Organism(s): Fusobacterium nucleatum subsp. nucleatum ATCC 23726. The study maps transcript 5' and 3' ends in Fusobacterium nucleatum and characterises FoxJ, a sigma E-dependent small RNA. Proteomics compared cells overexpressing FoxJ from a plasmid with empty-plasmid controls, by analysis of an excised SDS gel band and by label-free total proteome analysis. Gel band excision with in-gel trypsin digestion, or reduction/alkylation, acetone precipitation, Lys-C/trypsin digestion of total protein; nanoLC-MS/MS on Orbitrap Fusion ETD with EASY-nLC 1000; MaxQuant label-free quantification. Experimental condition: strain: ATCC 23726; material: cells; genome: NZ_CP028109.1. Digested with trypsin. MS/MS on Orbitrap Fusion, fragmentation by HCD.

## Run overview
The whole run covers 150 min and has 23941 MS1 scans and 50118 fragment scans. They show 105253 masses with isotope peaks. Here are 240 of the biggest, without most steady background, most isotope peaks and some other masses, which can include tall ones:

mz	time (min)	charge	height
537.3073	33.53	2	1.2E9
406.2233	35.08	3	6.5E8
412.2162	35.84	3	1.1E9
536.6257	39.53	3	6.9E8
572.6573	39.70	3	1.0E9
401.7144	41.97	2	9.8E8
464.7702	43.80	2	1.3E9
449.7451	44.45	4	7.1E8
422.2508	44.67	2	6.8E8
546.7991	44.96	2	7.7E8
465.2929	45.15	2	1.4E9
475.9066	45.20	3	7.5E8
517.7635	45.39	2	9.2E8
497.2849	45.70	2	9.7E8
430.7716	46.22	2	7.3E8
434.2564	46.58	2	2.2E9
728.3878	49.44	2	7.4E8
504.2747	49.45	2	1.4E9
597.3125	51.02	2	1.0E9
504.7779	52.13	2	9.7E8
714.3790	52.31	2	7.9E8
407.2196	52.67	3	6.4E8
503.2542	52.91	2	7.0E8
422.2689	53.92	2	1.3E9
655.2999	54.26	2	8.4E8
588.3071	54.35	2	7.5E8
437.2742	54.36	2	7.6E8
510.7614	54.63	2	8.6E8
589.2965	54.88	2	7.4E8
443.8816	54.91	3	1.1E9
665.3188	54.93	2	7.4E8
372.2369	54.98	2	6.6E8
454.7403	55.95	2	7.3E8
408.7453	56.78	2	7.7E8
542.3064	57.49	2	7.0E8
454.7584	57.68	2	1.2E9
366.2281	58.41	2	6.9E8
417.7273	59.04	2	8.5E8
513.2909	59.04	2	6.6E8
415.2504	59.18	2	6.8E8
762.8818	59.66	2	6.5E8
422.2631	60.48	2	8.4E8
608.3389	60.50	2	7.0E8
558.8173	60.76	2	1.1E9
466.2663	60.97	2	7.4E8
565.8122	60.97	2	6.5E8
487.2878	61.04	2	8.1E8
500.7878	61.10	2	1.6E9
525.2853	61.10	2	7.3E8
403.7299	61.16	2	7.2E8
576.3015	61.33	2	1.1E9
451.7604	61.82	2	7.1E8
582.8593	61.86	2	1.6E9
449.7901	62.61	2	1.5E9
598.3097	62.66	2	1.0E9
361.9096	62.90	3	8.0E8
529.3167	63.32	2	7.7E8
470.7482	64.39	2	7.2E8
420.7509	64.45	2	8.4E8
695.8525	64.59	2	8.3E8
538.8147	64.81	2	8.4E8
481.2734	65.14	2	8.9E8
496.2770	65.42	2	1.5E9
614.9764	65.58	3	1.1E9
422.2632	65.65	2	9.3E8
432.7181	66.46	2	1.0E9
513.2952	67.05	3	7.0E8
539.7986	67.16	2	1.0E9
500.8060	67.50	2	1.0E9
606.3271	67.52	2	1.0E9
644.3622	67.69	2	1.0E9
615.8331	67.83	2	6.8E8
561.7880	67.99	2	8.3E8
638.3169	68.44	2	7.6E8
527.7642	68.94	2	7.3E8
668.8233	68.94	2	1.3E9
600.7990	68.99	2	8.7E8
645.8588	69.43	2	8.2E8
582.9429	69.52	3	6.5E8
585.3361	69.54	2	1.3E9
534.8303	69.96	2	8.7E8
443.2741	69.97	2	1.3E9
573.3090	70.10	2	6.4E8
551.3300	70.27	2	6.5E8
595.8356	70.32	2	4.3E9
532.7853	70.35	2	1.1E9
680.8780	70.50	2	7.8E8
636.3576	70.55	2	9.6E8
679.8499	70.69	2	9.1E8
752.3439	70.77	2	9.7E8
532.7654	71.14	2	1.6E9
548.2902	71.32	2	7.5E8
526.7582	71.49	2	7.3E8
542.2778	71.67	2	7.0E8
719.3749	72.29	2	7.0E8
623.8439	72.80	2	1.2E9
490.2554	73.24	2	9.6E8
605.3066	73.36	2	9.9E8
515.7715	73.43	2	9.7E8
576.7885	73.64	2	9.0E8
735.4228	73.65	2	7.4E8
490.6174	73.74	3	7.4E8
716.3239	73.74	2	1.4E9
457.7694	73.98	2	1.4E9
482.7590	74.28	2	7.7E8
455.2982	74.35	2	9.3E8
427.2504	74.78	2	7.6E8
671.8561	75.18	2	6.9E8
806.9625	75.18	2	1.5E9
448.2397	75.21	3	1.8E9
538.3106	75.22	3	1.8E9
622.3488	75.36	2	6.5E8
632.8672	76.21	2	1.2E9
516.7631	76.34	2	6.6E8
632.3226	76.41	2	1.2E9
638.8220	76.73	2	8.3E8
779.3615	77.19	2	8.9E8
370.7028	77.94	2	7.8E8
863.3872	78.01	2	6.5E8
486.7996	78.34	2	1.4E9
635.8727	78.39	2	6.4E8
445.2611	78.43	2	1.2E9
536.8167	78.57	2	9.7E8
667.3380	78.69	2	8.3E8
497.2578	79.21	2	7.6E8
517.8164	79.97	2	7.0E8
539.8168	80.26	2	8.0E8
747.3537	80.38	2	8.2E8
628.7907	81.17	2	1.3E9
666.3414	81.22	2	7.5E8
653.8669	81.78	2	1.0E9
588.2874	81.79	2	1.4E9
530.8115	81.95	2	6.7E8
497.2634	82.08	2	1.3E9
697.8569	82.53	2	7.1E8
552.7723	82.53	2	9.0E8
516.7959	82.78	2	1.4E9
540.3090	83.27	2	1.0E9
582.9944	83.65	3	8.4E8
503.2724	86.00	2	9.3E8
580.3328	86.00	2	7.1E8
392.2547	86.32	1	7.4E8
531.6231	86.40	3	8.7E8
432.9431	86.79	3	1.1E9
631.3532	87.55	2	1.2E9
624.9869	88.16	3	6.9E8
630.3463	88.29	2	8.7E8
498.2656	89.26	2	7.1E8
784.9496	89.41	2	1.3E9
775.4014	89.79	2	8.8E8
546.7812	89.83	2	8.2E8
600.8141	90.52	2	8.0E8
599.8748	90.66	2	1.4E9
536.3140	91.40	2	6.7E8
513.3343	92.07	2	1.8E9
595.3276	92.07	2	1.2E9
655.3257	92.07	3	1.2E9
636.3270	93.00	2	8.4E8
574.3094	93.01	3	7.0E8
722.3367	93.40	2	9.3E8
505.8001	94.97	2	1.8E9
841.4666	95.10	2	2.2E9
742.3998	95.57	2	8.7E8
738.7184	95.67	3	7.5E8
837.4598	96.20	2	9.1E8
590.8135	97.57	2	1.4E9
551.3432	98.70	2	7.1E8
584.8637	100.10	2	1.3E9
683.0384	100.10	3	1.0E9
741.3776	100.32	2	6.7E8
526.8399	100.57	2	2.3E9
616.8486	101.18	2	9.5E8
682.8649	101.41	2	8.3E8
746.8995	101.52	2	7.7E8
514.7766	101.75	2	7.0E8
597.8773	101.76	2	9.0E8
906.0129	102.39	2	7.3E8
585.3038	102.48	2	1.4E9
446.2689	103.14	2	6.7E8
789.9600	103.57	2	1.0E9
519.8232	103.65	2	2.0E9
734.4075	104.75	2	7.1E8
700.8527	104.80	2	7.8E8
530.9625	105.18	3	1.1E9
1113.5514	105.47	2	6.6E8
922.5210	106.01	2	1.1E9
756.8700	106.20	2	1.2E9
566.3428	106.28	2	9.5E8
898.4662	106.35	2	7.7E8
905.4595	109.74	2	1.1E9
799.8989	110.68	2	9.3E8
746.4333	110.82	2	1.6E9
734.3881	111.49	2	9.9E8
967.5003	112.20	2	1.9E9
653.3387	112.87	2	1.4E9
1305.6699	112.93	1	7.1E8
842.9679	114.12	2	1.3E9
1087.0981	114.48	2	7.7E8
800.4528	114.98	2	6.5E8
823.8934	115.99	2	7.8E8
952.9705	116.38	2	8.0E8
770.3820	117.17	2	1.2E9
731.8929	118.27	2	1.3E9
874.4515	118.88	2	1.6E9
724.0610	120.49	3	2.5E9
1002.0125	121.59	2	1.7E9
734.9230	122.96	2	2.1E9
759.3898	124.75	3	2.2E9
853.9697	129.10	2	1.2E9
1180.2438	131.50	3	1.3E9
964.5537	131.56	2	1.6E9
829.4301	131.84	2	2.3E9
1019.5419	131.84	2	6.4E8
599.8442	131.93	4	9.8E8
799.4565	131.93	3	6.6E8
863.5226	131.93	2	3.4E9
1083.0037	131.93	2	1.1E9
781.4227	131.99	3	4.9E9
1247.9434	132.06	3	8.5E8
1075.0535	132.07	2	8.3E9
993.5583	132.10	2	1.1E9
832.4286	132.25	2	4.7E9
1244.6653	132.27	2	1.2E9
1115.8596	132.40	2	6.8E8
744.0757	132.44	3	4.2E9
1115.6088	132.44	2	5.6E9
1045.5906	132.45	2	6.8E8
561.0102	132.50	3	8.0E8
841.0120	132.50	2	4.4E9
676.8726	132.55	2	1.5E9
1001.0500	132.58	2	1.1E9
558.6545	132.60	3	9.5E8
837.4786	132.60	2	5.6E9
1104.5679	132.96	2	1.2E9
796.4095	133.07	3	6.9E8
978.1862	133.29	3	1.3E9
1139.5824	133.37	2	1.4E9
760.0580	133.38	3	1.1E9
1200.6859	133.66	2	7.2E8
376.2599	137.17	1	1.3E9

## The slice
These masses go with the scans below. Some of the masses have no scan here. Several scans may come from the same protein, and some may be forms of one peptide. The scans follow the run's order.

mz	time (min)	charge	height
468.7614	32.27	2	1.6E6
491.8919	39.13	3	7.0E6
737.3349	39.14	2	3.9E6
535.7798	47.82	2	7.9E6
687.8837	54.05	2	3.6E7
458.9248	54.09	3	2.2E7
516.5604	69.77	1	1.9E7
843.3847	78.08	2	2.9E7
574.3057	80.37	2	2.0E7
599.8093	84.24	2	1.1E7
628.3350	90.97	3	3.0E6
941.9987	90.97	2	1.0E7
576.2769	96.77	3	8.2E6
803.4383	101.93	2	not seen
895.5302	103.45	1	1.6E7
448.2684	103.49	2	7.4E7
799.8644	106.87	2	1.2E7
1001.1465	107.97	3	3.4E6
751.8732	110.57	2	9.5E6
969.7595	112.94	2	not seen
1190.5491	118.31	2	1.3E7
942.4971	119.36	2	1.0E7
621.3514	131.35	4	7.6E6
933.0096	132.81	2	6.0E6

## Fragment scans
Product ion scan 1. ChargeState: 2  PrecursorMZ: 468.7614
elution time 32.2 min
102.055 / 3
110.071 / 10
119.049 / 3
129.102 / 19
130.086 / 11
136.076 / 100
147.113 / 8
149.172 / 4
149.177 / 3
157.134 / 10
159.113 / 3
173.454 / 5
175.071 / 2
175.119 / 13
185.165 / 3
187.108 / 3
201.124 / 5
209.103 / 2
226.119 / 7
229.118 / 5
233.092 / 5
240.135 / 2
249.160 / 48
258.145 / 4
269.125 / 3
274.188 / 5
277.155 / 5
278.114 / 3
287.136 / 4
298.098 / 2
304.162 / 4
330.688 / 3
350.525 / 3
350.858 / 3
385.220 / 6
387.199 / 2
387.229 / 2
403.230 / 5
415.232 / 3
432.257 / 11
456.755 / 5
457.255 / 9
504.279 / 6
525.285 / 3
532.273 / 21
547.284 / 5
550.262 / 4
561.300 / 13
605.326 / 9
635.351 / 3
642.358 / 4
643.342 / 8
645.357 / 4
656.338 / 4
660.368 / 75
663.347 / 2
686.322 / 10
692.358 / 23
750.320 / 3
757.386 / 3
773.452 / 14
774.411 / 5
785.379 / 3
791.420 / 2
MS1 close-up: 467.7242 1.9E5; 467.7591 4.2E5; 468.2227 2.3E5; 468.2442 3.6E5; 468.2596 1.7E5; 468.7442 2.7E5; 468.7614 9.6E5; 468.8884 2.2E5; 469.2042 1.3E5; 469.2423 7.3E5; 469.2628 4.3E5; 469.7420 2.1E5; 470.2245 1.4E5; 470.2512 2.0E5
Plausible peptides:
1. YIVEREK (prob. 0.99)
Peak identities: [(147.113, "y1"), (432.257, "y3"), (561.300, "y4"), (660.368, "y5"), (330.688, "y5^2"), (773.452, "y6"), (387.229, "y6^2"), (277.155, "b2"), (129.102, "y1-H2O"), (130.086, "y1-NH3"), (258.145, "y2-H2O"), (415.232, "y3-NH3"), (642.358, "y5-H2O"), (643.342, "y5-NH3"), (387.199, "b6-NH3^2"), (249.160, "a2"), (201.124, "VE-CO internal"), (229.118, "VE internal"), (385.220, "VER internal"), (102.055, "imm(E)"), (136.076, "imm(Y)")]
Likely interfering peptide: GSVSTTVER [z=2] - y1 175.119, y2 304.162, y3 403.230, y4 504.279, y5 605.326, y6 692.358

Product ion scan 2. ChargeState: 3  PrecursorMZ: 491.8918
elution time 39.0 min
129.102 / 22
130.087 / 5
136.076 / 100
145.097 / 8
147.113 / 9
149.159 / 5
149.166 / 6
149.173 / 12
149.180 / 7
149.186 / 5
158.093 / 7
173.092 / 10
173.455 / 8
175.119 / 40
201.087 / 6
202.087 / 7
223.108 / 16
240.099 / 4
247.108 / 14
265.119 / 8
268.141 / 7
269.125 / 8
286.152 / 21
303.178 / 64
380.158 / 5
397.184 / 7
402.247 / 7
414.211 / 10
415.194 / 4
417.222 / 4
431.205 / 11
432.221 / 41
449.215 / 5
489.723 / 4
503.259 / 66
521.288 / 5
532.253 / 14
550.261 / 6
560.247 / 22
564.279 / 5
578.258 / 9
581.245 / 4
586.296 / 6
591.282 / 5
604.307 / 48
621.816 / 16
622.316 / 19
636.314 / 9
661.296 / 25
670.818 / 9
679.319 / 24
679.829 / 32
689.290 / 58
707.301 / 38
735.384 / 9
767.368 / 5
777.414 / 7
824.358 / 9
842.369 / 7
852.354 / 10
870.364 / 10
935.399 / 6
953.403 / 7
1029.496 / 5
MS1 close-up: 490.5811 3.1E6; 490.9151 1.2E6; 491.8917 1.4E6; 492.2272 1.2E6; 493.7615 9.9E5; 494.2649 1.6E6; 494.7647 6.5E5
Plausible peptides:
1. EYREEYTAEQR (prob. 0.99)
Peak identities: [(175.119, "y1"), (303.178, "y2"), (432.221, "y3"), (503.259, "y4"), (604.307, "y5"), (767.368, "y6"), (591.282, "y9^2"), (449.215, "b3"), (578.258, "b4"), (707.301, "b5"), (870.364, "b6"), (158.093, "y1-NH3"), (286.152, "y2-NH3"), (414.211, "y3-H2O"), (415.194, "y3-NH3"), (586.296, "y5-H2O"), (431.205, "b3-H2O"), (560.247, "b4-H2O"), (689.290, "b5-H2O"), (852.354, "b6-H2O"), (953.403, "b7-H2O"), (265.119, "a2"), (550.261, "a4"), (842.369, "a6"), (145.097, "TA-CO internal"), (173.092, "TA internal"), (201.087, "AE internal"), (136.076, "imm(Y)")]

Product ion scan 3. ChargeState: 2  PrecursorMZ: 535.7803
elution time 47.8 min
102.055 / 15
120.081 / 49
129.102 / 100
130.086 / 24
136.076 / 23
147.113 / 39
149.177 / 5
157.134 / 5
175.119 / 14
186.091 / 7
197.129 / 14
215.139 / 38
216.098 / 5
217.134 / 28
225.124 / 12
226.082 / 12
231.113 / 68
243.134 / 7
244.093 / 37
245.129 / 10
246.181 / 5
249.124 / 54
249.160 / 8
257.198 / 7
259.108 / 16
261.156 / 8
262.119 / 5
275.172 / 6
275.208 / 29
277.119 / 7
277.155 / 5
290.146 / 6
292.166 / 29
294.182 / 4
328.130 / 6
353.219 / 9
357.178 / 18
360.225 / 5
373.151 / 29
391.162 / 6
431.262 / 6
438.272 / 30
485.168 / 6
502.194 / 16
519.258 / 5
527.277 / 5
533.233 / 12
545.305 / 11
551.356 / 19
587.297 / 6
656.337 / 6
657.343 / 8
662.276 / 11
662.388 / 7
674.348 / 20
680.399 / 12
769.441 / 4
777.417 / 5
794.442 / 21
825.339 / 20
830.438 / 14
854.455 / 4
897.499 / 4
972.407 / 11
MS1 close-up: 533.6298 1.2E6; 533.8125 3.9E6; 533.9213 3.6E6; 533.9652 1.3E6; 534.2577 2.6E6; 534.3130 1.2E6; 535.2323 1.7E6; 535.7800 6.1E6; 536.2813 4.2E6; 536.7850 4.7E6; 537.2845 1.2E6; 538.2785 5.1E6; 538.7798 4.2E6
Plausible peptides:
1. EFNEIYKK (prob. 0.99)
Peak identities: [(147.113, "y1"), (275.208, "y2"), (438.272, "y3"), (551.356, "y4"), (680.399, "y5"), (794.442, "y6"), (277.119, "b2"), (391.162, "b3"), (129.102, "y1-H2O"), (130.086, "y1-NH3"), (257.198, "y2-H2O"), (662.388, "y5-H2O"), (777.417, "y6-NH3"), (259.108, "b2-H2O"), (373.151, "b3-H2O"), (502.194, "b4-H2O"), (102.055, "a1"), (249.124, "a2"), (357.178, "NEI internal"), (120.081, "imm(F)"), (136.076, "imm(Y)")]

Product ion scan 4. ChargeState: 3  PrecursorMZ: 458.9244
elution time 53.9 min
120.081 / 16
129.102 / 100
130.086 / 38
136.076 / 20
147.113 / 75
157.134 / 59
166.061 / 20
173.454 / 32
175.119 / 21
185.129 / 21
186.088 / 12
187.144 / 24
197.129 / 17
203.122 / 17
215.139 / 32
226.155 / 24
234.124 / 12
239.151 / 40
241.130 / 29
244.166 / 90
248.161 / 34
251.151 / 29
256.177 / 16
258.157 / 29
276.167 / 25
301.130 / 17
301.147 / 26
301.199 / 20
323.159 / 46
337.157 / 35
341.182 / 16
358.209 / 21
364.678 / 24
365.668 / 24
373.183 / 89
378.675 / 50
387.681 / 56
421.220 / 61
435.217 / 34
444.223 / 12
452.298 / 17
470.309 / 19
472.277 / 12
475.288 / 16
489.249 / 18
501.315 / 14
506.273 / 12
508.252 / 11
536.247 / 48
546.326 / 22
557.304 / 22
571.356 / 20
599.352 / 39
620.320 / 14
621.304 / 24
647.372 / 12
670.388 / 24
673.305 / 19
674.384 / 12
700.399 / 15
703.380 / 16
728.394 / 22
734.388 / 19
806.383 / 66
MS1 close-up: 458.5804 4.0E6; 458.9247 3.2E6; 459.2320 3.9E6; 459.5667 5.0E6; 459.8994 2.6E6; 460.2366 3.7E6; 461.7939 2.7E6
Plausible peptides:
1. VRLTEETANLTK (prob. 0.99)
Peak identities: [(147.113, "y1"), (248.161, "y2"), (475.288, "y4"), (546.326, "y5"), (647.372, "y6"), (256.177, "b2"), (470.309, "b4"), (599.352, "b5"), (728.394, "b6"), (129.102, "y1-H2O"), (130.086, "y1-NH3"), (444.223, "y8-H2O^2"), (239.151, "b2-NH3"), (120.081, "b2-NH3^2"), (452.298, "b4-H2O"), (571.356, "a5"), (700.399, "a6")]

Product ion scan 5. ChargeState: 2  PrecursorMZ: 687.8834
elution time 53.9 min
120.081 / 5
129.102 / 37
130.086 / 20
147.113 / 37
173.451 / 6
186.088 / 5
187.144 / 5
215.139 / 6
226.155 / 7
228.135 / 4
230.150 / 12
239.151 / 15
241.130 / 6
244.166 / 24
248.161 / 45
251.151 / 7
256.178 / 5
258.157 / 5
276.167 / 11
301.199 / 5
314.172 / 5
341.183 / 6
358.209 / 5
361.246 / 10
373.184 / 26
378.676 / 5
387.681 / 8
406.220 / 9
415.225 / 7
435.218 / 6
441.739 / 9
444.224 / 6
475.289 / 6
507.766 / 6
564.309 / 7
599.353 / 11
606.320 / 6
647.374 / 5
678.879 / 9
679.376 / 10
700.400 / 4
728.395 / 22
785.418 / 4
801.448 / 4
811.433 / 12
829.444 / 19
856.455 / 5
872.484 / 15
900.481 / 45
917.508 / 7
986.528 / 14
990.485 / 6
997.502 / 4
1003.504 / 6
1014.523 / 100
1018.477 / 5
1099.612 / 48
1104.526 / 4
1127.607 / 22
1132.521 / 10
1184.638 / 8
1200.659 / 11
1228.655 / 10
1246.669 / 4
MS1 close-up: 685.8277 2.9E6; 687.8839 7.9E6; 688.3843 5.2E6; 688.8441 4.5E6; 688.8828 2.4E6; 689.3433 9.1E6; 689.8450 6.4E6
The same neutral mass as scan 4, at another charge and at about the same time. The peaks in common include that scan's b2, b5, b6, y1, y2, y4 and y6.
Plausible peptides:
1. VRLTEETANLTK (prob. 0.99)
Peak identities: [(147.113, "y1"), (248.161, "y2"), (361.246, "y3"), (475.289, "y4"), (647.374, "y6"), (256.178, "b2"), (599.353, "b5"), (728.395, "b6"), (829.444, "b7"), (415.225, "b7^2"), (900.481, "b8"), (1014.523, "b9"), (507.766, "b9^2"), (1127.607, "b10"), (564.309, "b10^2"), (1228.655, "b11"), (129.102, "y1-H2O"), (130.086, "y1-NH3"), (230.150, "y2-H2O"), (444.224, "y8-H2O^2"), (239.151, "b2-NH3"), (811.433, "b7-H2O"), (406.220, "b7-H2O^2"), (441.739, "b8-H2O^2"), (997.502, "b9-NH3"), (606.320, "b11-NH3^2"), (700.400, "a6"), (801.448, "a7"), (872.484, "a8"), (986.528, "a9"), (1099.612, "a10"), (1200.659, "a11"), (678.879, "precursor-H2O^2"), (679.376, "precursor-NH3^2"), (186.088, "AN internal"), (187.144, "LT-CO internal"), (215.139, "LT internal"), (228.135, "NL internal")]

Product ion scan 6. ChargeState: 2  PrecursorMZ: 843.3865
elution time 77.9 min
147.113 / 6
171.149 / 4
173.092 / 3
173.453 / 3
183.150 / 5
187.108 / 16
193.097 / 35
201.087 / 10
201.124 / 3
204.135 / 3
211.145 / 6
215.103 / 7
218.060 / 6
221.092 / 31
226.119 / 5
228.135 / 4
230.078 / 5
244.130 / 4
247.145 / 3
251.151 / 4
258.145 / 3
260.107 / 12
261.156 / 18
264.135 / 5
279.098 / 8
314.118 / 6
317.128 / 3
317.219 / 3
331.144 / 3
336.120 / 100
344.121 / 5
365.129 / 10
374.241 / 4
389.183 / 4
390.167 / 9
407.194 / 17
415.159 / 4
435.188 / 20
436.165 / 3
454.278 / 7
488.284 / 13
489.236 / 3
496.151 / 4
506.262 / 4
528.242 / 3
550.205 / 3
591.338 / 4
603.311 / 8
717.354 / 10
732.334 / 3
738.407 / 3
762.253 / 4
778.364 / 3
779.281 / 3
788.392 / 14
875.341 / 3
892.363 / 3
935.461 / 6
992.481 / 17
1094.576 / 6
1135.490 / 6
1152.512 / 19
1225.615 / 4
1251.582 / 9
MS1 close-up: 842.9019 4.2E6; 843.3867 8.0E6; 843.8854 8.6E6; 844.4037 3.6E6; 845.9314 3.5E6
Plausible peptides:
1. GYDVVC[Carbamidomethyl]GFANDNINK (prob. 0.99)
Peak identities: [(147.113, "y1"), (261.156, "y2"), (374.241, "y3"), (488.284, "y4"), (603.311, "y5"), (717.354, "y6"), (788.392, "y7"), (935.461, "y8"), (992.481, "y9"), (1152.512, "y10"), (1251.582, "y11"), (221.092, "b2"), (336.120, "b3"), (435.188, "b4"), (244.130, "y2-NH3"), (1135.490, "y10-NH3"), (193.097, "a2"), (407.194, "a4"), (187.108, "DV-CO internal"), (215.103, "DV internal"), (218.060, "C[Carbamidomethyl]G internal"), (228.135, "NI internal"), (230.078, "ND internal"), (260.107, "VC[Carbamidomethyl] internal"), (279.098, "YD internal"), (317.128, "VC[Carbamidomethyl]G internal"), (344.121, "NDN internal"), (365.129, "C[Carbamidomethyl]GF internal"), (415.159, "ANDN internal"), (436.165, "C[Carbamidomethyl]GFA internal")]

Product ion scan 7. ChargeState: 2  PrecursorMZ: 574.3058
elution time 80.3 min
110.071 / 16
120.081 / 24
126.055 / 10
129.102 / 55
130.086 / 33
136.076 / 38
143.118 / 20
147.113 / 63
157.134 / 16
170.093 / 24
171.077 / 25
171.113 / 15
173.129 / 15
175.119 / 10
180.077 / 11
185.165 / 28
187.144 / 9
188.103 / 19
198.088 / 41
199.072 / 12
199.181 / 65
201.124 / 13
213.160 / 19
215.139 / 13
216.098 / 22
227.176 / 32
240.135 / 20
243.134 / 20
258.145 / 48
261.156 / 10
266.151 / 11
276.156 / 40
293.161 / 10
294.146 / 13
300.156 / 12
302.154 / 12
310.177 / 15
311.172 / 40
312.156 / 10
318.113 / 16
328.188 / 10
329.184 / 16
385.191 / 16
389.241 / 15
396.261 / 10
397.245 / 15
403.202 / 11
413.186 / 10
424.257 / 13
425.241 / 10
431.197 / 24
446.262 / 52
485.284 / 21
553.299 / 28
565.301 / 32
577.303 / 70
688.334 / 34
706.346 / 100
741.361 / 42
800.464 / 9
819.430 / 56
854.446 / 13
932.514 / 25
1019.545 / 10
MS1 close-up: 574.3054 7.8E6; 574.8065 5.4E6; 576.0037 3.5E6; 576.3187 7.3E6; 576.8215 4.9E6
Plausible peptides:
1. QSLIEMGLEK (prob. 0.99)
Peak identities: [(147.113, "y1"), (276.156, "y2"), (389.241, "y3"), (446.262, "y4"), (577.303, "y5"), (706.346, "y6"), (819.430, "y7"), (932.514, "y8"), (1019.545, "y9"), (216.098, "b2"), (329.184, "b3"), (129.102, "y1-H2O"), (130.086, "y1-NH3"), (258.145, "y2-H2O"), (688.334, "y6-H2O"), (198.088, "b2-H2O"), (199.072, "b2-NH3"), (311.172, "b3-H2O"), (312.156, "b3-NH3"), (424.257, "b4-H2O"), (425.241, "b4-NH3"), (553.299, "b5-H2O"), (741.361, "b7-H2O"), (854.446, "b8-H2O"), (188.103, "a2"), (565.301, "precursor-H2O^2"), (143.118, "GL-CO internal"), (171.113, "GL internal"), (173.129, "SL-CO internal"), (199.181, "LI-CO internal"), (201.124, "SL internal"), (215.139, "IE-CO internal"), (227.176, "LI internal"), (243.134, "IE internal"), (300.156, "GLE internal"), (302.154, "MGL internal"), (318.113, "EMG internal"), (431.197, "IEMG internal")]

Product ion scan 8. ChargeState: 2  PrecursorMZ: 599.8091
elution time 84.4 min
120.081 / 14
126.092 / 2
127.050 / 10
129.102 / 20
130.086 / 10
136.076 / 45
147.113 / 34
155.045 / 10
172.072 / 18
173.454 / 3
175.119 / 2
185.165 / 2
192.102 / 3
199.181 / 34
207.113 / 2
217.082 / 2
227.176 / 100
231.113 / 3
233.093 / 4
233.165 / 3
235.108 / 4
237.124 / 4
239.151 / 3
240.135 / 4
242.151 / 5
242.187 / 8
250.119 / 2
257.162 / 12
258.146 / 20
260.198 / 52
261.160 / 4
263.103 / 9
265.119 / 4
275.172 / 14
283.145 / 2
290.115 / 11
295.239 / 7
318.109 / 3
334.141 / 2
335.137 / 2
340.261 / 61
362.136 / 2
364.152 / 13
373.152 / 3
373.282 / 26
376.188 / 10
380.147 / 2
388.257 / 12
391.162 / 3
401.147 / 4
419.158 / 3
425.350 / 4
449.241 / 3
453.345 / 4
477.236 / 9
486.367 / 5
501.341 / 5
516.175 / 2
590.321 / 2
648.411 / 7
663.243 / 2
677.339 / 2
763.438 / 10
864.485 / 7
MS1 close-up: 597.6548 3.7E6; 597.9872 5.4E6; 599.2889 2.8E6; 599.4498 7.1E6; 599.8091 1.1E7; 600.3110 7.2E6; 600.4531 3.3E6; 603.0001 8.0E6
Plausible peptides:
1. GNYTDFLIQK (prob. 0.99)
Peak identities: [(147.113, "y1"), (275.172, "y2"), (388.257, "y3"), (501.341, "y4"), (648.411, "y5"), (763.438, "y6"), (864.485, "y7"), (172.072, "b2"), (335.137, "b3"), (129.102, "y1-H2O"), (130.086, "y1-NH3"), (257.162, "y2-H2O"), (258.146, "y2-NH3"), (155.045, "b2-NH3"), (318.109, "b3-NH3"), (419.158, "b4-NH3"), (362.136, "YTD-H2O internal"), (364.152, "TDF internal"), (376.188, "DFL internal"), (380.147, "YTD internal"), (477.236, "TDFL internal"), (120.081, "imm(F)"), (136.076, "imm(Y)")]

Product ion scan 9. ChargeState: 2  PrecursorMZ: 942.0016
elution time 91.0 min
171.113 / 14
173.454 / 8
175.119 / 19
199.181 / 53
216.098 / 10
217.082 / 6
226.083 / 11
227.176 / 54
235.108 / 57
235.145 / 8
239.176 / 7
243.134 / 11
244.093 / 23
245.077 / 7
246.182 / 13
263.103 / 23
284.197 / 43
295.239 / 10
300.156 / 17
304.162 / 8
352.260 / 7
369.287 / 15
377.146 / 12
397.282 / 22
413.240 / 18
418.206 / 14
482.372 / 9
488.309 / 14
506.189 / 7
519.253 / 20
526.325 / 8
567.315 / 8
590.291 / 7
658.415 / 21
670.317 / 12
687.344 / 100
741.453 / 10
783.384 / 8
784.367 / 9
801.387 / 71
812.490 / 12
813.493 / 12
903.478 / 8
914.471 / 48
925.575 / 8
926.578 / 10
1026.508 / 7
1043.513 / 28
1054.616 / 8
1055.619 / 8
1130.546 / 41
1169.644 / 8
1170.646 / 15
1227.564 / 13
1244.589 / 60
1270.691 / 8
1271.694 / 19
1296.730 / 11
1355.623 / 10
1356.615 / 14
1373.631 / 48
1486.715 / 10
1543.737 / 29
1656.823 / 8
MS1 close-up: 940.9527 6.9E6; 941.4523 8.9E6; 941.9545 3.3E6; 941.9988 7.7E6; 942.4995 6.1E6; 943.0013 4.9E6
Plausible peptides:
1. LLLGLENSEINPATNER (prob. 0.99)
Peak identities: [(175.119, "y1"), (304.162, "y2"), (418.206, "y3"), (519.253, "y4"), (590.291, "y5"), (687.344, "y6"), (801.387, "y7"), (914.471, "y8"), (1043.513, "y9"), (1130.546, "y10"), (1244.589, "y11"), (1373.631, "y12"), (1486.715, "y13"), (1543.737, "y14"), (1656.823, "y15"), (227.176, "b2"), (397.282, "b4"), (670.317, "y6-NH3"), (783.384, "y7-H2O"), (784.367, "y7-NH3"), (1227.564, "y11-NH3"), (1355.623, "y12-H2O"), (1356.615, "y12-NH3"), (199.181, "a2"), (369.287, "a4"), (171.113, "LG internal"), (216.098, "TN internal"), (217.082, "SE internal"), (226.083, "EN-H2O internal"), (243.134, "LE internal"), (244.093, "EN internal"), (284.197, "LLG internal"), (300.156, "GLE internal"), (413.240, "LGLE internal")]

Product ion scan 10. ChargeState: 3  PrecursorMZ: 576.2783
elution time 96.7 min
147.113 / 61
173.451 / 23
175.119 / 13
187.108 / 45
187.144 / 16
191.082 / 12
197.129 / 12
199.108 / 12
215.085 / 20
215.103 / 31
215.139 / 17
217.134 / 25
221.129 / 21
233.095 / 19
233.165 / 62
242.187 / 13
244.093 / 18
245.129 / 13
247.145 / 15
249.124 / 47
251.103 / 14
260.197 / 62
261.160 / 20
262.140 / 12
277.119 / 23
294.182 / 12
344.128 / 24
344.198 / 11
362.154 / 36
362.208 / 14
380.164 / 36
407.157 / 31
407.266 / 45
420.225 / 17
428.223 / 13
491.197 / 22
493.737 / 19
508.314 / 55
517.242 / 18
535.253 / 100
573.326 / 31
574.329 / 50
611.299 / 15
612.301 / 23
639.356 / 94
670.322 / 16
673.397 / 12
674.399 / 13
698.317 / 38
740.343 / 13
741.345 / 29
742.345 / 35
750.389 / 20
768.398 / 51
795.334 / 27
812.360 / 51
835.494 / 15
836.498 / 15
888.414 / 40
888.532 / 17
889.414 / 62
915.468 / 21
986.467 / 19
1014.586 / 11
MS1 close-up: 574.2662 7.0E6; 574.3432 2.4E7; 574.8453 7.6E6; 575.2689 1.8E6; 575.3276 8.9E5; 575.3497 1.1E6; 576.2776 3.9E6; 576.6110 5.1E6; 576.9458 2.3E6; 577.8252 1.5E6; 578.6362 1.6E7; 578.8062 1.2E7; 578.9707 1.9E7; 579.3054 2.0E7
Plausible peptides:
1. KYGADYNFEMTFLK (prob. 0.99)
Peak identities: [(147.113, "y1"), (260.197, "y2"), (407.266, "y3"), (508.314, "y4"), (639.356, "y5"), (768.398, "y6"), (915.468, "y7"), (420.225, "b4"), (535.253, "b5"), (698.317, "b6"), (812.360, "b7"), (242.187, "y2-H2O"), (750.389, "y6-H2O"), (517.242, "b5-H2O"), (795.334, "b7-NH3"), (670.322, "a6"), (244.093, "GAD internal"), (344.198, "TFL-H2O internal"), (362.154, "MTF-H2O internal"), (362.208, "TFL internal"), (380.164, "MTF internal"), (407.157, "YGAD internal")]

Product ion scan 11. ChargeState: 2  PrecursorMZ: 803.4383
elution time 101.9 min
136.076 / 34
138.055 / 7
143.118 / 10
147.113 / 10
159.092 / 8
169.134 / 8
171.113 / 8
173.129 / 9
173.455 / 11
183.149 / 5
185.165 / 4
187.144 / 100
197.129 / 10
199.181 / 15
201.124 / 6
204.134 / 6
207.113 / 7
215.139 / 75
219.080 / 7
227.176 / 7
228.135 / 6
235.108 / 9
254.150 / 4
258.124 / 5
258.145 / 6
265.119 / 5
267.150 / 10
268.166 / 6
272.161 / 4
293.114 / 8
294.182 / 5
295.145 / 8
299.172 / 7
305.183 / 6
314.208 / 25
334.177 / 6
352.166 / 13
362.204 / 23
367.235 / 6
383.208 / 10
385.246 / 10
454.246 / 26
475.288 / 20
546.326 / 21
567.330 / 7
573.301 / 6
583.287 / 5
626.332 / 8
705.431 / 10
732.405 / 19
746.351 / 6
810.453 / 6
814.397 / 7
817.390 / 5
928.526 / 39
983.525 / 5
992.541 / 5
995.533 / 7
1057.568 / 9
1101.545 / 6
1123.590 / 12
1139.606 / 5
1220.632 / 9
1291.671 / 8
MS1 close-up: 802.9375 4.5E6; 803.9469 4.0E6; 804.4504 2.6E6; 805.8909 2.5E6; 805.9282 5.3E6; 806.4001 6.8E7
Plausible peptides:
1. TIVAYEPVWAIGTGK picked at isotope +1 (prob. 0.90)
Peak identities: [(147.113, "y1"), (204.134, "y2"), (305.183, "y3"), (362.204, "y4"), (475.288, "y5"), (546.326, "y6"), (732.405, "y7"), (928.526, "y9"), (1057.568, "y10"), (1220.632, "y11"), (1291.671, "y12"), (215.139, "b2"), (314.208, "b3"), (385.246, "b4"), (197.129, "b2-H2O"), (367.235, "b4-H2O"), (187.144, "a2"), (143.118, "VA-CO internal"), (171.113, "VA internal"), (207.113, "AY-CO internal"), (235.108, "AY internal"), (254.150, "IGT-H2O internal"), (258.124, "WA internal"), (265.119, "YE-CO internal"), (272.161, "IGT internal"), (293.114, "YE internal"), (334.177, "VAY internal"), (383.208, "PVW internal"), (454.246, "PVWA internal"), (567.330, "PVWAI internal"), (136.076, "imm(Y)"), (159.092, "imm(W)")]

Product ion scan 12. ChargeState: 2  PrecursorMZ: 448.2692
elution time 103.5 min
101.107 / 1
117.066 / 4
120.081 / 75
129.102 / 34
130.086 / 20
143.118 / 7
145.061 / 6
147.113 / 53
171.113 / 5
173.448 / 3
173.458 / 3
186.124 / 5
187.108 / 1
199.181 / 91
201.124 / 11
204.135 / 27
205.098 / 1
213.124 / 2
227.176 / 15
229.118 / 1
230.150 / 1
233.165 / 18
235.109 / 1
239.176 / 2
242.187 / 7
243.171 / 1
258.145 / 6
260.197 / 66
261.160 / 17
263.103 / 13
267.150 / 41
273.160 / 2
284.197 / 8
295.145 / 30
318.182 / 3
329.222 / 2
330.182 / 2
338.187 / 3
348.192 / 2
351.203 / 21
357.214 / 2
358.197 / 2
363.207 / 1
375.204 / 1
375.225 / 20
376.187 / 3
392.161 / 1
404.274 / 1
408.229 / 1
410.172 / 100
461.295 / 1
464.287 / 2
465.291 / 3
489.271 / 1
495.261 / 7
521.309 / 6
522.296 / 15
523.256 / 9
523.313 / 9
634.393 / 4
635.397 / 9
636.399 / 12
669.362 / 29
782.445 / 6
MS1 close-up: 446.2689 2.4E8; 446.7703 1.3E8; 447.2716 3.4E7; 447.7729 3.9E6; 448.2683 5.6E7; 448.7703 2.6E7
Plausible peptides:
1. IIFFDIK (prob. 0.99)
Peak identities: [(147.113, "y1"), (260.197, "y2"), (375.225, "y3"), (522.296, "y4"), (669.362, "y5"), (782.445, "y6"), (227.176, "b2"), (521.309, "b4"), (129.102, "y1-H2O"), (130.086, "y1-NH3"), (242.187, "y2-H2O"), (243.171, "y2-NH3"), (357.214, "y3-H2O"), (358.197, "y3-NH3"), (199.181, "a2"), (201.124, "DI-CO internal"), (229.118, "DI internal"), (233.165, "IF-CO internal"), (235.109, "FD-CO internal"), (261.160, "IF internal"), (263.103, "FD internal"), (267.150, "FF-CO internal"), (295.145, "FF internal"), (376.187, "FDI internal"), (408.229, "IFF internal"), (410.172, "FFD internal"), (523.256, "IFFD internal"), (101.107, "imm(K)"), (120.081, "imm(F)")]

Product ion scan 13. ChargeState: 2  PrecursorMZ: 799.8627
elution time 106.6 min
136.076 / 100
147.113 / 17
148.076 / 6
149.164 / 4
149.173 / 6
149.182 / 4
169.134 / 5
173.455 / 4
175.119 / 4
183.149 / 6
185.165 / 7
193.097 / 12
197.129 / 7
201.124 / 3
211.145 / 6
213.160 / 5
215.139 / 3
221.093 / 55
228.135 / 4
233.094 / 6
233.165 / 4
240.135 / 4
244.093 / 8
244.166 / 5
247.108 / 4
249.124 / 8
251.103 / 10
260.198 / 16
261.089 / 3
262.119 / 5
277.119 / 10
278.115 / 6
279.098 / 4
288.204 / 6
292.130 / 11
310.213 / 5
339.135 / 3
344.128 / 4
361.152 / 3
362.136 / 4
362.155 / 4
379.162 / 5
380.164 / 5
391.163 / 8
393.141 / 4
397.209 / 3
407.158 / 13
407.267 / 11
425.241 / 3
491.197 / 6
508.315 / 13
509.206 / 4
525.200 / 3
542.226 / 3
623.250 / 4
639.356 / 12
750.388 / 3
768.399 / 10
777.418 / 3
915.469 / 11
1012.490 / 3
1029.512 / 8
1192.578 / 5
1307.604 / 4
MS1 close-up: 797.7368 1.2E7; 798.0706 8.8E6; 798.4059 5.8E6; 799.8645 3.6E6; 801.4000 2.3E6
Compared with scan 10, this peptide measures about 128.10 Da lighter. Shared peaks include scan 10's y1, y2, y3, y4, y5, y6 and y7. Shifted by that mass: that scan's b4 to 292.130 (b3 here), b5 to 407.158 (b4 here).
Plausible peptides:
1. YGADYNFEMTFLK (prob. 0.99)
Peak identities: [(147.113, "y1"), (260.198, "y2"), (407.267, "y3"), (508.315, "y4"), (639.356, "y5"), (768.399, "y6"), (915.469, "y7"), (1029.512, "y8"), (1192.578, "y9"), (1307.604, "y10"), (221.093, "b2"), (292.130, "b3"), (407.158, "b4"), (750.388, "y6-H2O"), (1012.490, "y8-NH3"), (193.097, "a2"), (379.162, "a4"), (244.093, "GAD internal"), (249.124, "TF internal"), (251.103, "DY-CO internal"), (261.089, "EM internal"), (262.119, "NF internal"), (277.119, "FE internal"), (278.115, "YN internal"), (279.098, "DY internal"), (362.155, "MTF-H2O internal"), (380.164, "MTF internal"), (391.163, "NFE internal"), (393.141, "DYN internal"), (509.206, "FEMT internal"), (136.076, "imm(Y)")]

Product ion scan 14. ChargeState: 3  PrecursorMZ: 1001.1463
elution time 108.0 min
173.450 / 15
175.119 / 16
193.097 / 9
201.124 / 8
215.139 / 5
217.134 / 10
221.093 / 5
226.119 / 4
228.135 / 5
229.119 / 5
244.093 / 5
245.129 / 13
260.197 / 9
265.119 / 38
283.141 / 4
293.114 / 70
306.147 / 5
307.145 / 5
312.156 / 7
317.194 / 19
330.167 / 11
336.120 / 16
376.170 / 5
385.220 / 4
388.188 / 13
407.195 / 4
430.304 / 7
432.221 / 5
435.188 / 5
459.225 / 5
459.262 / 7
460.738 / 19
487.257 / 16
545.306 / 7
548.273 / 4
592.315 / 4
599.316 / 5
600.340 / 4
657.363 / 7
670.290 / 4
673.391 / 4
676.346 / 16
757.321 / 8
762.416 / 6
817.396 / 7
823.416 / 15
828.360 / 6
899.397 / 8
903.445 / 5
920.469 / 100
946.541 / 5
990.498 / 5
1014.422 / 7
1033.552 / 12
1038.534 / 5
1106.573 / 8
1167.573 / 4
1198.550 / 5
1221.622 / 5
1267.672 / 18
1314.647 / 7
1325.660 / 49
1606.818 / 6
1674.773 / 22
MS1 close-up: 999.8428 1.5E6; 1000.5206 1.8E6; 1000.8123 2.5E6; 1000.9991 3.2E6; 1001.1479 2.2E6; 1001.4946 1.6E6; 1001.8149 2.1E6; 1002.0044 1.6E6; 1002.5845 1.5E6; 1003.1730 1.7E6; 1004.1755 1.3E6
Plausible peptides:
1. GYDVVC[Carbamidomethyl]GFANDNINKETIDIMAENGIK picked at isotope +1 (prob. 0.45)
Peak identities: [(260.197, "y2"), (990.498, "y9"), (221.093, "b2"), (336.120, "b3"), (435.188, "b4"), (193.097, "a2"), (407.195, "a4")]

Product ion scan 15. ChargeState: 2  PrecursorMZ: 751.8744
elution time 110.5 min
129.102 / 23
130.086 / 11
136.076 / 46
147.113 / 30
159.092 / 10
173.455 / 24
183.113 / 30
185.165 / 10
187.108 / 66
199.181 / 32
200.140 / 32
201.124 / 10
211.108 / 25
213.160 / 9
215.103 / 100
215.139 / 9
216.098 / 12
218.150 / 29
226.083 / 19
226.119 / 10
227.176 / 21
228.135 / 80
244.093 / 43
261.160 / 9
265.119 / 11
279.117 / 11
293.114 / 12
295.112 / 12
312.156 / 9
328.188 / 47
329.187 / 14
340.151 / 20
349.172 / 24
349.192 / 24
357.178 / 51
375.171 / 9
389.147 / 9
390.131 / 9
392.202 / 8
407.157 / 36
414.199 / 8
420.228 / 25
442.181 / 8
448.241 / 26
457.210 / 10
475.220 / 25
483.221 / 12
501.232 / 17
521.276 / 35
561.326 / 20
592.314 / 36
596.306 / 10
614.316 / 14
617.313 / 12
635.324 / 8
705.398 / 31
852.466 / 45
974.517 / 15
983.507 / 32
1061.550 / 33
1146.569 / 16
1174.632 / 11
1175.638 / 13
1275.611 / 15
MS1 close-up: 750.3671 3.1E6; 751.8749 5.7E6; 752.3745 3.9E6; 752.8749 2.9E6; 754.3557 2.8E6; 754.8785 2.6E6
Plausible peptides:
1. INEYMFLATAMAK (prob. 0.99)
Peak identities: [(147.113, "y1"), (218.150, "y2"), (349.192, "y3"), (420.228, "y4"), (521.276, "y5"), (592.314, "y6"), (705.398, "y7"), (852.466, "y8"), (983.507, "y9"), (1146.569, "y10"), (1275.611, "y11"), (228.135, "b2"), (357.178, "b3"), (129.102, "y1-H2O"), (130.086, "y1-NH3"), (201.124, "y2-NH3"), (211.108, "b2-NH3"), (340.151, "b3-NH3"), (200.140, "a2"), (329.187, "a3"), (216.098, "NE-CO internal"), (226.083, "NE-H2O internal"), (244.093, "NE internal"), (261.160, "FL internal"), (265.119, "EY-CO internal"), (279.117, "MF internal"), (293.114, "EY internal"), (295.112, "YM internal"), (375.171, "ATAM internal"), (389.147, "NEY-H2O internal"), (392.202, "MFL internal"), (407.157, "NEY internal"), (442.181, "YMF internal"), (136.076, "imm(Y)")]

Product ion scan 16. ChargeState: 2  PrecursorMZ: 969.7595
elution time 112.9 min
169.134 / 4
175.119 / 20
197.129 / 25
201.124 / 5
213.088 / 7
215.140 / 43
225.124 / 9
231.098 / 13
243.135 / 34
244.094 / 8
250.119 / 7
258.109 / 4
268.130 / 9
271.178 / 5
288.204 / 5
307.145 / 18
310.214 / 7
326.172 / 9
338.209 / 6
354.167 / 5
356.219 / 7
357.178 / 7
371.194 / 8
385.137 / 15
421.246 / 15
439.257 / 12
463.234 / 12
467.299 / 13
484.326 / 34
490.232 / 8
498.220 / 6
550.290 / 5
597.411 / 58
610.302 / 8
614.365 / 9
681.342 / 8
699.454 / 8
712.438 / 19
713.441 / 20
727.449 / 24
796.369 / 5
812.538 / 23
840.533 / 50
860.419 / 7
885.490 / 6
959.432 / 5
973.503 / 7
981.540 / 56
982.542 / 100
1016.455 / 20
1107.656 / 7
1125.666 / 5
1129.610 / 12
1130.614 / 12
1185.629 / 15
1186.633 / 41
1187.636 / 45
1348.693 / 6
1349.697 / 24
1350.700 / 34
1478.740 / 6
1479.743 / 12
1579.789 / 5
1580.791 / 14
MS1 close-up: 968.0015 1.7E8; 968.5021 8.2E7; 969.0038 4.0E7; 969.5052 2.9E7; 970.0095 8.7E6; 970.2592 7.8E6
Plausible peptides: none found

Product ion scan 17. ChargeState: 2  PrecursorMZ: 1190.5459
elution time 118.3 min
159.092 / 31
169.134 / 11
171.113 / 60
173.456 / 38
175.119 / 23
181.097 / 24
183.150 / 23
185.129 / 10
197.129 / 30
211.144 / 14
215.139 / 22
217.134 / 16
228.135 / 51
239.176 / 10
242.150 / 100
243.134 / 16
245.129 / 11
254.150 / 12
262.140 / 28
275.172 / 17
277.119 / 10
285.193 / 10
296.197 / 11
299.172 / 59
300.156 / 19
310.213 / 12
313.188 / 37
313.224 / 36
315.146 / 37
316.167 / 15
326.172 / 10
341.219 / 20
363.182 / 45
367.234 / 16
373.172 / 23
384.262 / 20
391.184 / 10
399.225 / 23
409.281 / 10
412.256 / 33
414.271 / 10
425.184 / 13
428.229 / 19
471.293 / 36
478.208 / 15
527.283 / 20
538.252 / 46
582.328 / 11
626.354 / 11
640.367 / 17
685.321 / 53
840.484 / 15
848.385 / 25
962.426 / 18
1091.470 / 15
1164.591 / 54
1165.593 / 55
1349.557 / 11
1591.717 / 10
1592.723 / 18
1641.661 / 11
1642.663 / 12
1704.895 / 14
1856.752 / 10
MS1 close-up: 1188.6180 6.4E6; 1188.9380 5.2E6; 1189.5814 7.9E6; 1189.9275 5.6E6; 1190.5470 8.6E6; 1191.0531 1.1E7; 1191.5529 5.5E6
Plausible peptides:
1. IGAVALDVYEEEENYFFEDK (prob. 0.99)
Peak identities: [(262.140, "y2"), (391.184, "y3"), (538.252, "y4"), (685.321, "y5"), (848.385, "y6"), (962.426, "y7"), (1091.470, "y8"), (1349.557, "y10"), (1641.661, "y12"), (171.113, "b2"), (242.150, "b3"), (341.219, "b4"), (412.256, "b5"), (640.367, "b7"), (373.172, "y3-H2O"), (313.224, "a4"), (384.262, "a5"), (228.135, "GAV internal"), (299.172, "GAVA internal"), (300.156, "ALD internal"), (399.225, "VALD internal"), (425.184, "NYF internal"), (1642.663, "y12+i")]

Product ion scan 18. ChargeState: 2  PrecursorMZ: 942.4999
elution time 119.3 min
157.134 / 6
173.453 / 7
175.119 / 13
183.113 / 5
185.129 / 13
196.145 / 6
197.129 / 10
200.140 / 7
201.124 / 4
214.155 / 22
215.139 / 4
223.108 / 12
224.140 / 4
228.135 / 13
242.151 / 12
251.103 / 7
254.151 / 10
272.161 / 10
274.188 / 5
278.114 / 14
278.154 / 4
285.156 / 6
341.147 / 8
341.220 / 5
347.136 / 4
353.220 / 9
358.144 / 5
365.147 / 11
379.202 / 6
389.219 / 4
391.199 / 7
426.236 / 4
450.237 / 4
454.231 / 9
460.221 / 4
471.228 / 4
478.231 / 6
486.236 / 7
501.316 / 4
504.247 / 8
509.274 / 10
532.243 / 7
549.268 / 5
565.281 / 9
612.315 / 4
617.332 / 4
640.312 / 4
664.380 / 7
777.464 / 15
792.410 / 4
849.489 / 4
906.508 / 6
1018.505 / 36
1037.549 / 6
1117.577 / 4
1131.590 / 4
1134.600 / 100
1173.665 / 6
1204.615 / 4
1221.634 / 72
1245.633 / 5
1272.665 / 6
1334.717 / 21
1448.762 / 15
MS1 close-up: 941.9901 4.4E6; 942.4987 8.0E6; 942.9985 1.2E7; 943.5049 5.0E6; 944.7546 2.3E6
Plausible peptides:
1. QILNGLNIPENLWTMK (prob. 0.90)
Peak identities: [(278.154, "y2"), (379.202, "y3"), (565.281, "y4"), (792.410, "y6"), (1018.505, "y8"), (1131.590, "y9"), (1245.633, "y10"), (242.151, "b2"), (224.140, "b2-H2O"), (509.274, "b5-NH3"), (849.489, "b8-NH3"), (214.155, "a2")]
Likely interfering peptide: LASYNLSPMELYNIVR [z=2] - y1 175.119, b2 185.129, b3 272.161, y2 274.188, y4 501.316, b5 549.268, y5 664.380, y6 777.464, y7 906.508, y8 1037.549, y9 1134.600, y10 1221.634, y11 1334.717, y12 1448.762

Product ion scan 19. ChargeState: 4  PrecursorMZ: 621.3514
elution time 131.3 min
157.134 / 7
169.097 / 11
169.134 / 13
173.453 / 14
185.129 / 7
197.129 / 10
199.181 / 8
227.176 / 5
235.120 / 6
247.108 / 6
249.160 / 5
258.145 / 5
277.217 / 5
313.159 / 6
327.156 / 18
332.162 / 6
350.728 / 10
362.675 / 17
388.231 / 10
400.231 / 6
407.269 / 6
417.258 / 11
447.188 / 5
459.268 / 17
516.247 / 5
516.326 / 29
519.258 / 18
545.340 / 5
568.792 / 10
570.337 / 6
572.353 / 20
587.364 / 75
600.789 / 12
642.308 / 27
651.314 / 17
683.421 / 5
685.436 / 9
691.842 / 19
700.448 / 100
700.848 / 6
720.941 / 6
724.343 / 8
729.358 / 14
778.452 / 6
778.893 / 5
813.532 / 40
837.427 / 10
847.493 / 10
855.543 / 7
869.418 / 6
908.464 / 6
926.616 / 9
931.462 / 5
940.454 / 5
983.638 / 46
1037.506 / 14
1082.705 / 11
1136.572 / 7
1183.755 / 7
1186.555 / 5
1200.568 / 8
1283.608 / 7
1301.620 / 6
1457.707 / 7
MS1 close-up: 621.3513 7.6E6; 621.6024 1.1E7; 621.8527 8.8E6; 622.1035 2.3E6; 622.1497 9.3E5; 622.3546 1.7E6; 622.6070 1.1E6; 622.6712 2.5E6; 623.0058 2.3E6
Plausible peptides:
1. VPAYSPHAIAEYTVGLILAVNRK (prob. 0.99)
Peak identities: [(417.258, "y3"), (516.326, "y4"), (587.364, "y5"), (700.448, "y6"), (350.728, "y6^2"), (813.532, "y7"), (407.269, "y7^2"), (926.616, "y8"), (983.638, "y9"), (1082.705, "y10"), (1183.755, "y11"), (197.129, "b2"), (1136.572, "b11"), (568.792, "b11^2"), (700.848, "b13^2"), (778.893, "b15^2"), (400.231, "y3-NH3"), (570.337, "y5-NH3"), (683.421, "y6-NH3"), (691.842, "b13-H2O^2"), (169.134, "a2"), (157.134, "AI-CO internal"), (169.097, "PA internal"), (185.129, "AI internal"), (199.181, "LI-CO internal"), (227.176, "LI internal"), (235.120, "PH internal"), (258.145, "TVG internal"), (332.162, "PAY internal"), (516.247, "PAYSP internal")]

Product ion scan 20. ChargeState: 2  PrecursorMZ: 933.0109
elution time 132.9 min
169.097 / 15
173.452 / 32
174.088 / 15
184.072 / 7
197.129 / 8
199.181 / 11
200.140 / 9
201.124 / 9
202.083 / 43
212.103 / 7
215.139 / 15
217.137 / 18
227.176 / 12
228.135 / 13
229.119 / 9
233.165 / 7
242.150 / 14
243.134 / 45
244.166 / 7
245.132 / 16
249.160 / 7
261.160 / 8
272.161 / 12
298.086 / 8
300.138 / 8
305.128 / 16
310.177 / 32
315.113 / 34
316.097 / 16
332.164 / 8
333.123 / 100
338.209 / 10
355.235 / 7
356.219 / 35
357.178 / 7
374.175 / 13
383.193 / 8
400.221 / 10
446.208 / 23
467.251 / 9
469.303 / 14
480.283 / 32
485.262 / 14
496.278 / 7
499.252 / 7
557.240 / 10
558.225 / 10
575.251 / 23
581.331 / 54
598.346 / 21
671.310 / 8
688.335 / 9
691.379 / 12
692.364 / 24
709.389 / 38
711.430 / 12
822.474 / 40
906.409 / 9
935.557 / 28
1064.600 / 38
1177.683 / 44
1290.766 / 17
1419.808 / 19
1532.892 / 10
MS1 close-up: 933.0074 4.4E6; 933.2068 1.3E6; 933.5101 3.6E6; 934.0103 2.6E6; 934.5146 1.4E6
Plausible peptides:
1. NSMIEILELIQTGLYK (prob. 0.99)
Peak identities: [(310.177, "y2"), (480.283, "y4"), (581.331, "y5"), (709.389, "y6"), (822.474, "y7"), (935.557, "y8"), (1064.600, "y9"), (1177.683, "y10"), (1290.766, "y11"), (1419.808, "y12"), (1532.892, "y13"), (202.083, "b2"), (333.123, "b3"), (446.208, "b4"), (575.251, "b5"), (688.335, "b6"), (691.379, "y6-H2O"), (692.364, "y6-NH3"), (184.072, "b2-H2O"), (315.113, "b3-H2O"), (316.097, "b3-NH3"), (557.240, "b5-H2O"), (558.225, "b5-NH3"), (671.310, "b6-NH3"), (174.088, "a2"), (305.128, "a3"), (199.181, "IL-CO internal"), (215.139, "IE-CO internal"), (217.137, "MI-CO internal"), (227.176, "IL internal"), (242.150, "IQ internal"), (243.134, "IE internal"), (245.132, "MI internal"), (272.161, "TGL internal"), (332.164, "SMI internal"), (338.209, "IEI-H2O internal"), (355.235, "LIQ internal"), (356.219, "IEI internal"), (374.175, "MIE internal"), (400.221, "IQTG internal"), (469.303, "IEIL internal"), (485.262, "EILE internal")]

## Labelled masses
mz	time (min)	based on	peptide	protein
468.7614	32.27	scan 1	YIVEREK	DUF4304 domain-containing protein (D5REQ6)
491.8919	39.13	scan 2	EYREEYTAEQR	DUF4304 domain-containing protein (D5REQ6)
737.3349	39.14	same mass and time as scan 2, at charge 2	EYREEYTAEQR	DUF4304 domain-containing protein (D5REQ6)
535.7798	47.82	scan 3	EFNEIYKK	DUF4304 domain-containing protein (D5REQ6)
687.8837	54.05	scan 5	VRLTEETANLTK	2-hydroxyacid dehydrogenase (Q8RG11)
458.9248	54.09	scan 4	VRLTEETANLTK	2-hydroxyacid dehydrogenase (Q8RG11)
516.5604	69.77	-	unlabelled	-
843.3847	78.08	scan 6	GYDVVC[Carbamidomethyl]GFANDNINK	2-hydroxyacid dehydrogenase (Q8RG11)
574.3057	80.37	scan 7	QSLIEMGLEK	DUF4304 domain-containing protein (D5REQ6)
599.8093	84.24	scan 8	GNYTDFLIQK	uup
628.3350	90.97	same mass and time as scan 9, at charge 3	LLLGLENSEINPATNER	uup
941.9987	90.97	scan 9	LLLGLENSEINPATNER	uup
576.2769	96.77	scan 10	KYGADYNFEMTFLK	2-hydroxyacid dehydrogenase (Q8RG11)
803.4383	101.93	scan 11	TIVAYEPVWAIGTGK picked at isotope +1	tpiA
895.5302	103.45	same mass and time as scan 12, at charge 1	IIFFDIK	2-hydroxyacid dehydrogenase (Q8RG11)
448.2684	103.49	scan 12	IIFFDIK	2-hydroxyacid dehydrogenase (Q8RG11)
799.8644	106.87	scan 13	YGADYNFEMTFLK	2-hydroxyacid dehydrogenase (Q8RG11)
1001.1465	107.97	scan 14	GYDVVC[Carbamidomethyl]GFANDNINKETIDIMAENGIK picked at isotope +1 (only a guess)	2-hydroxyacid dehydrogenase (Q8RG11), if the peptide is right
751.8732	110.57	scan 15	INEYMFLATAMAK	DUF4304 domain-containing protein (D5REQ6)
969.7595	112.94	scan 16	unlabelled	-
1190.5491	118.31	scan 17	IGAVALDVYEEEENYFFEDK	2-hydroxyacid dehydrogenase (Q8RG11)
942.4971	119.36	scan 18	QILNGLNIPENLWTMK	uup
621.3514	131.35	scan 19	VPAYSPHAIAEYTVGLILAVNRK	2-hydroxyacid dehydrogenase (Q8RG11)
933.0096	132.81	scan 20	NSMIEILELIQTGLYK	DUF4304 domain-containing protein (D5REQ6)

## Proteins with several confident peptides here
- Scans 1, 2, 3, 7, 15 and 20: 6 peptides of DUF4304 domain-containing protein (HMPREF0397_1691, D5REQ6). These scans cover residues 8-15, 108-123, 146-158, 175-185 and 215-231 of its 235 residues.
- Scans 4, 5, 6, 10, 12, 13, 17 and 19: 7 peptides of 2-hydroxyacid dehydrogenase (FN0511, Q8RG11). These scans cover residues 6-12, 21-61, 99-121 and 255-274 of its 335 residues. Scan 14 may belong here too.
- Scans 8, 9 and 18: 3 peptides of ABC transporter, ATP-binding protein (uup, D5RCY8). These scans cover residues 48-64, 150-165 and 248-257 of its 631 residues.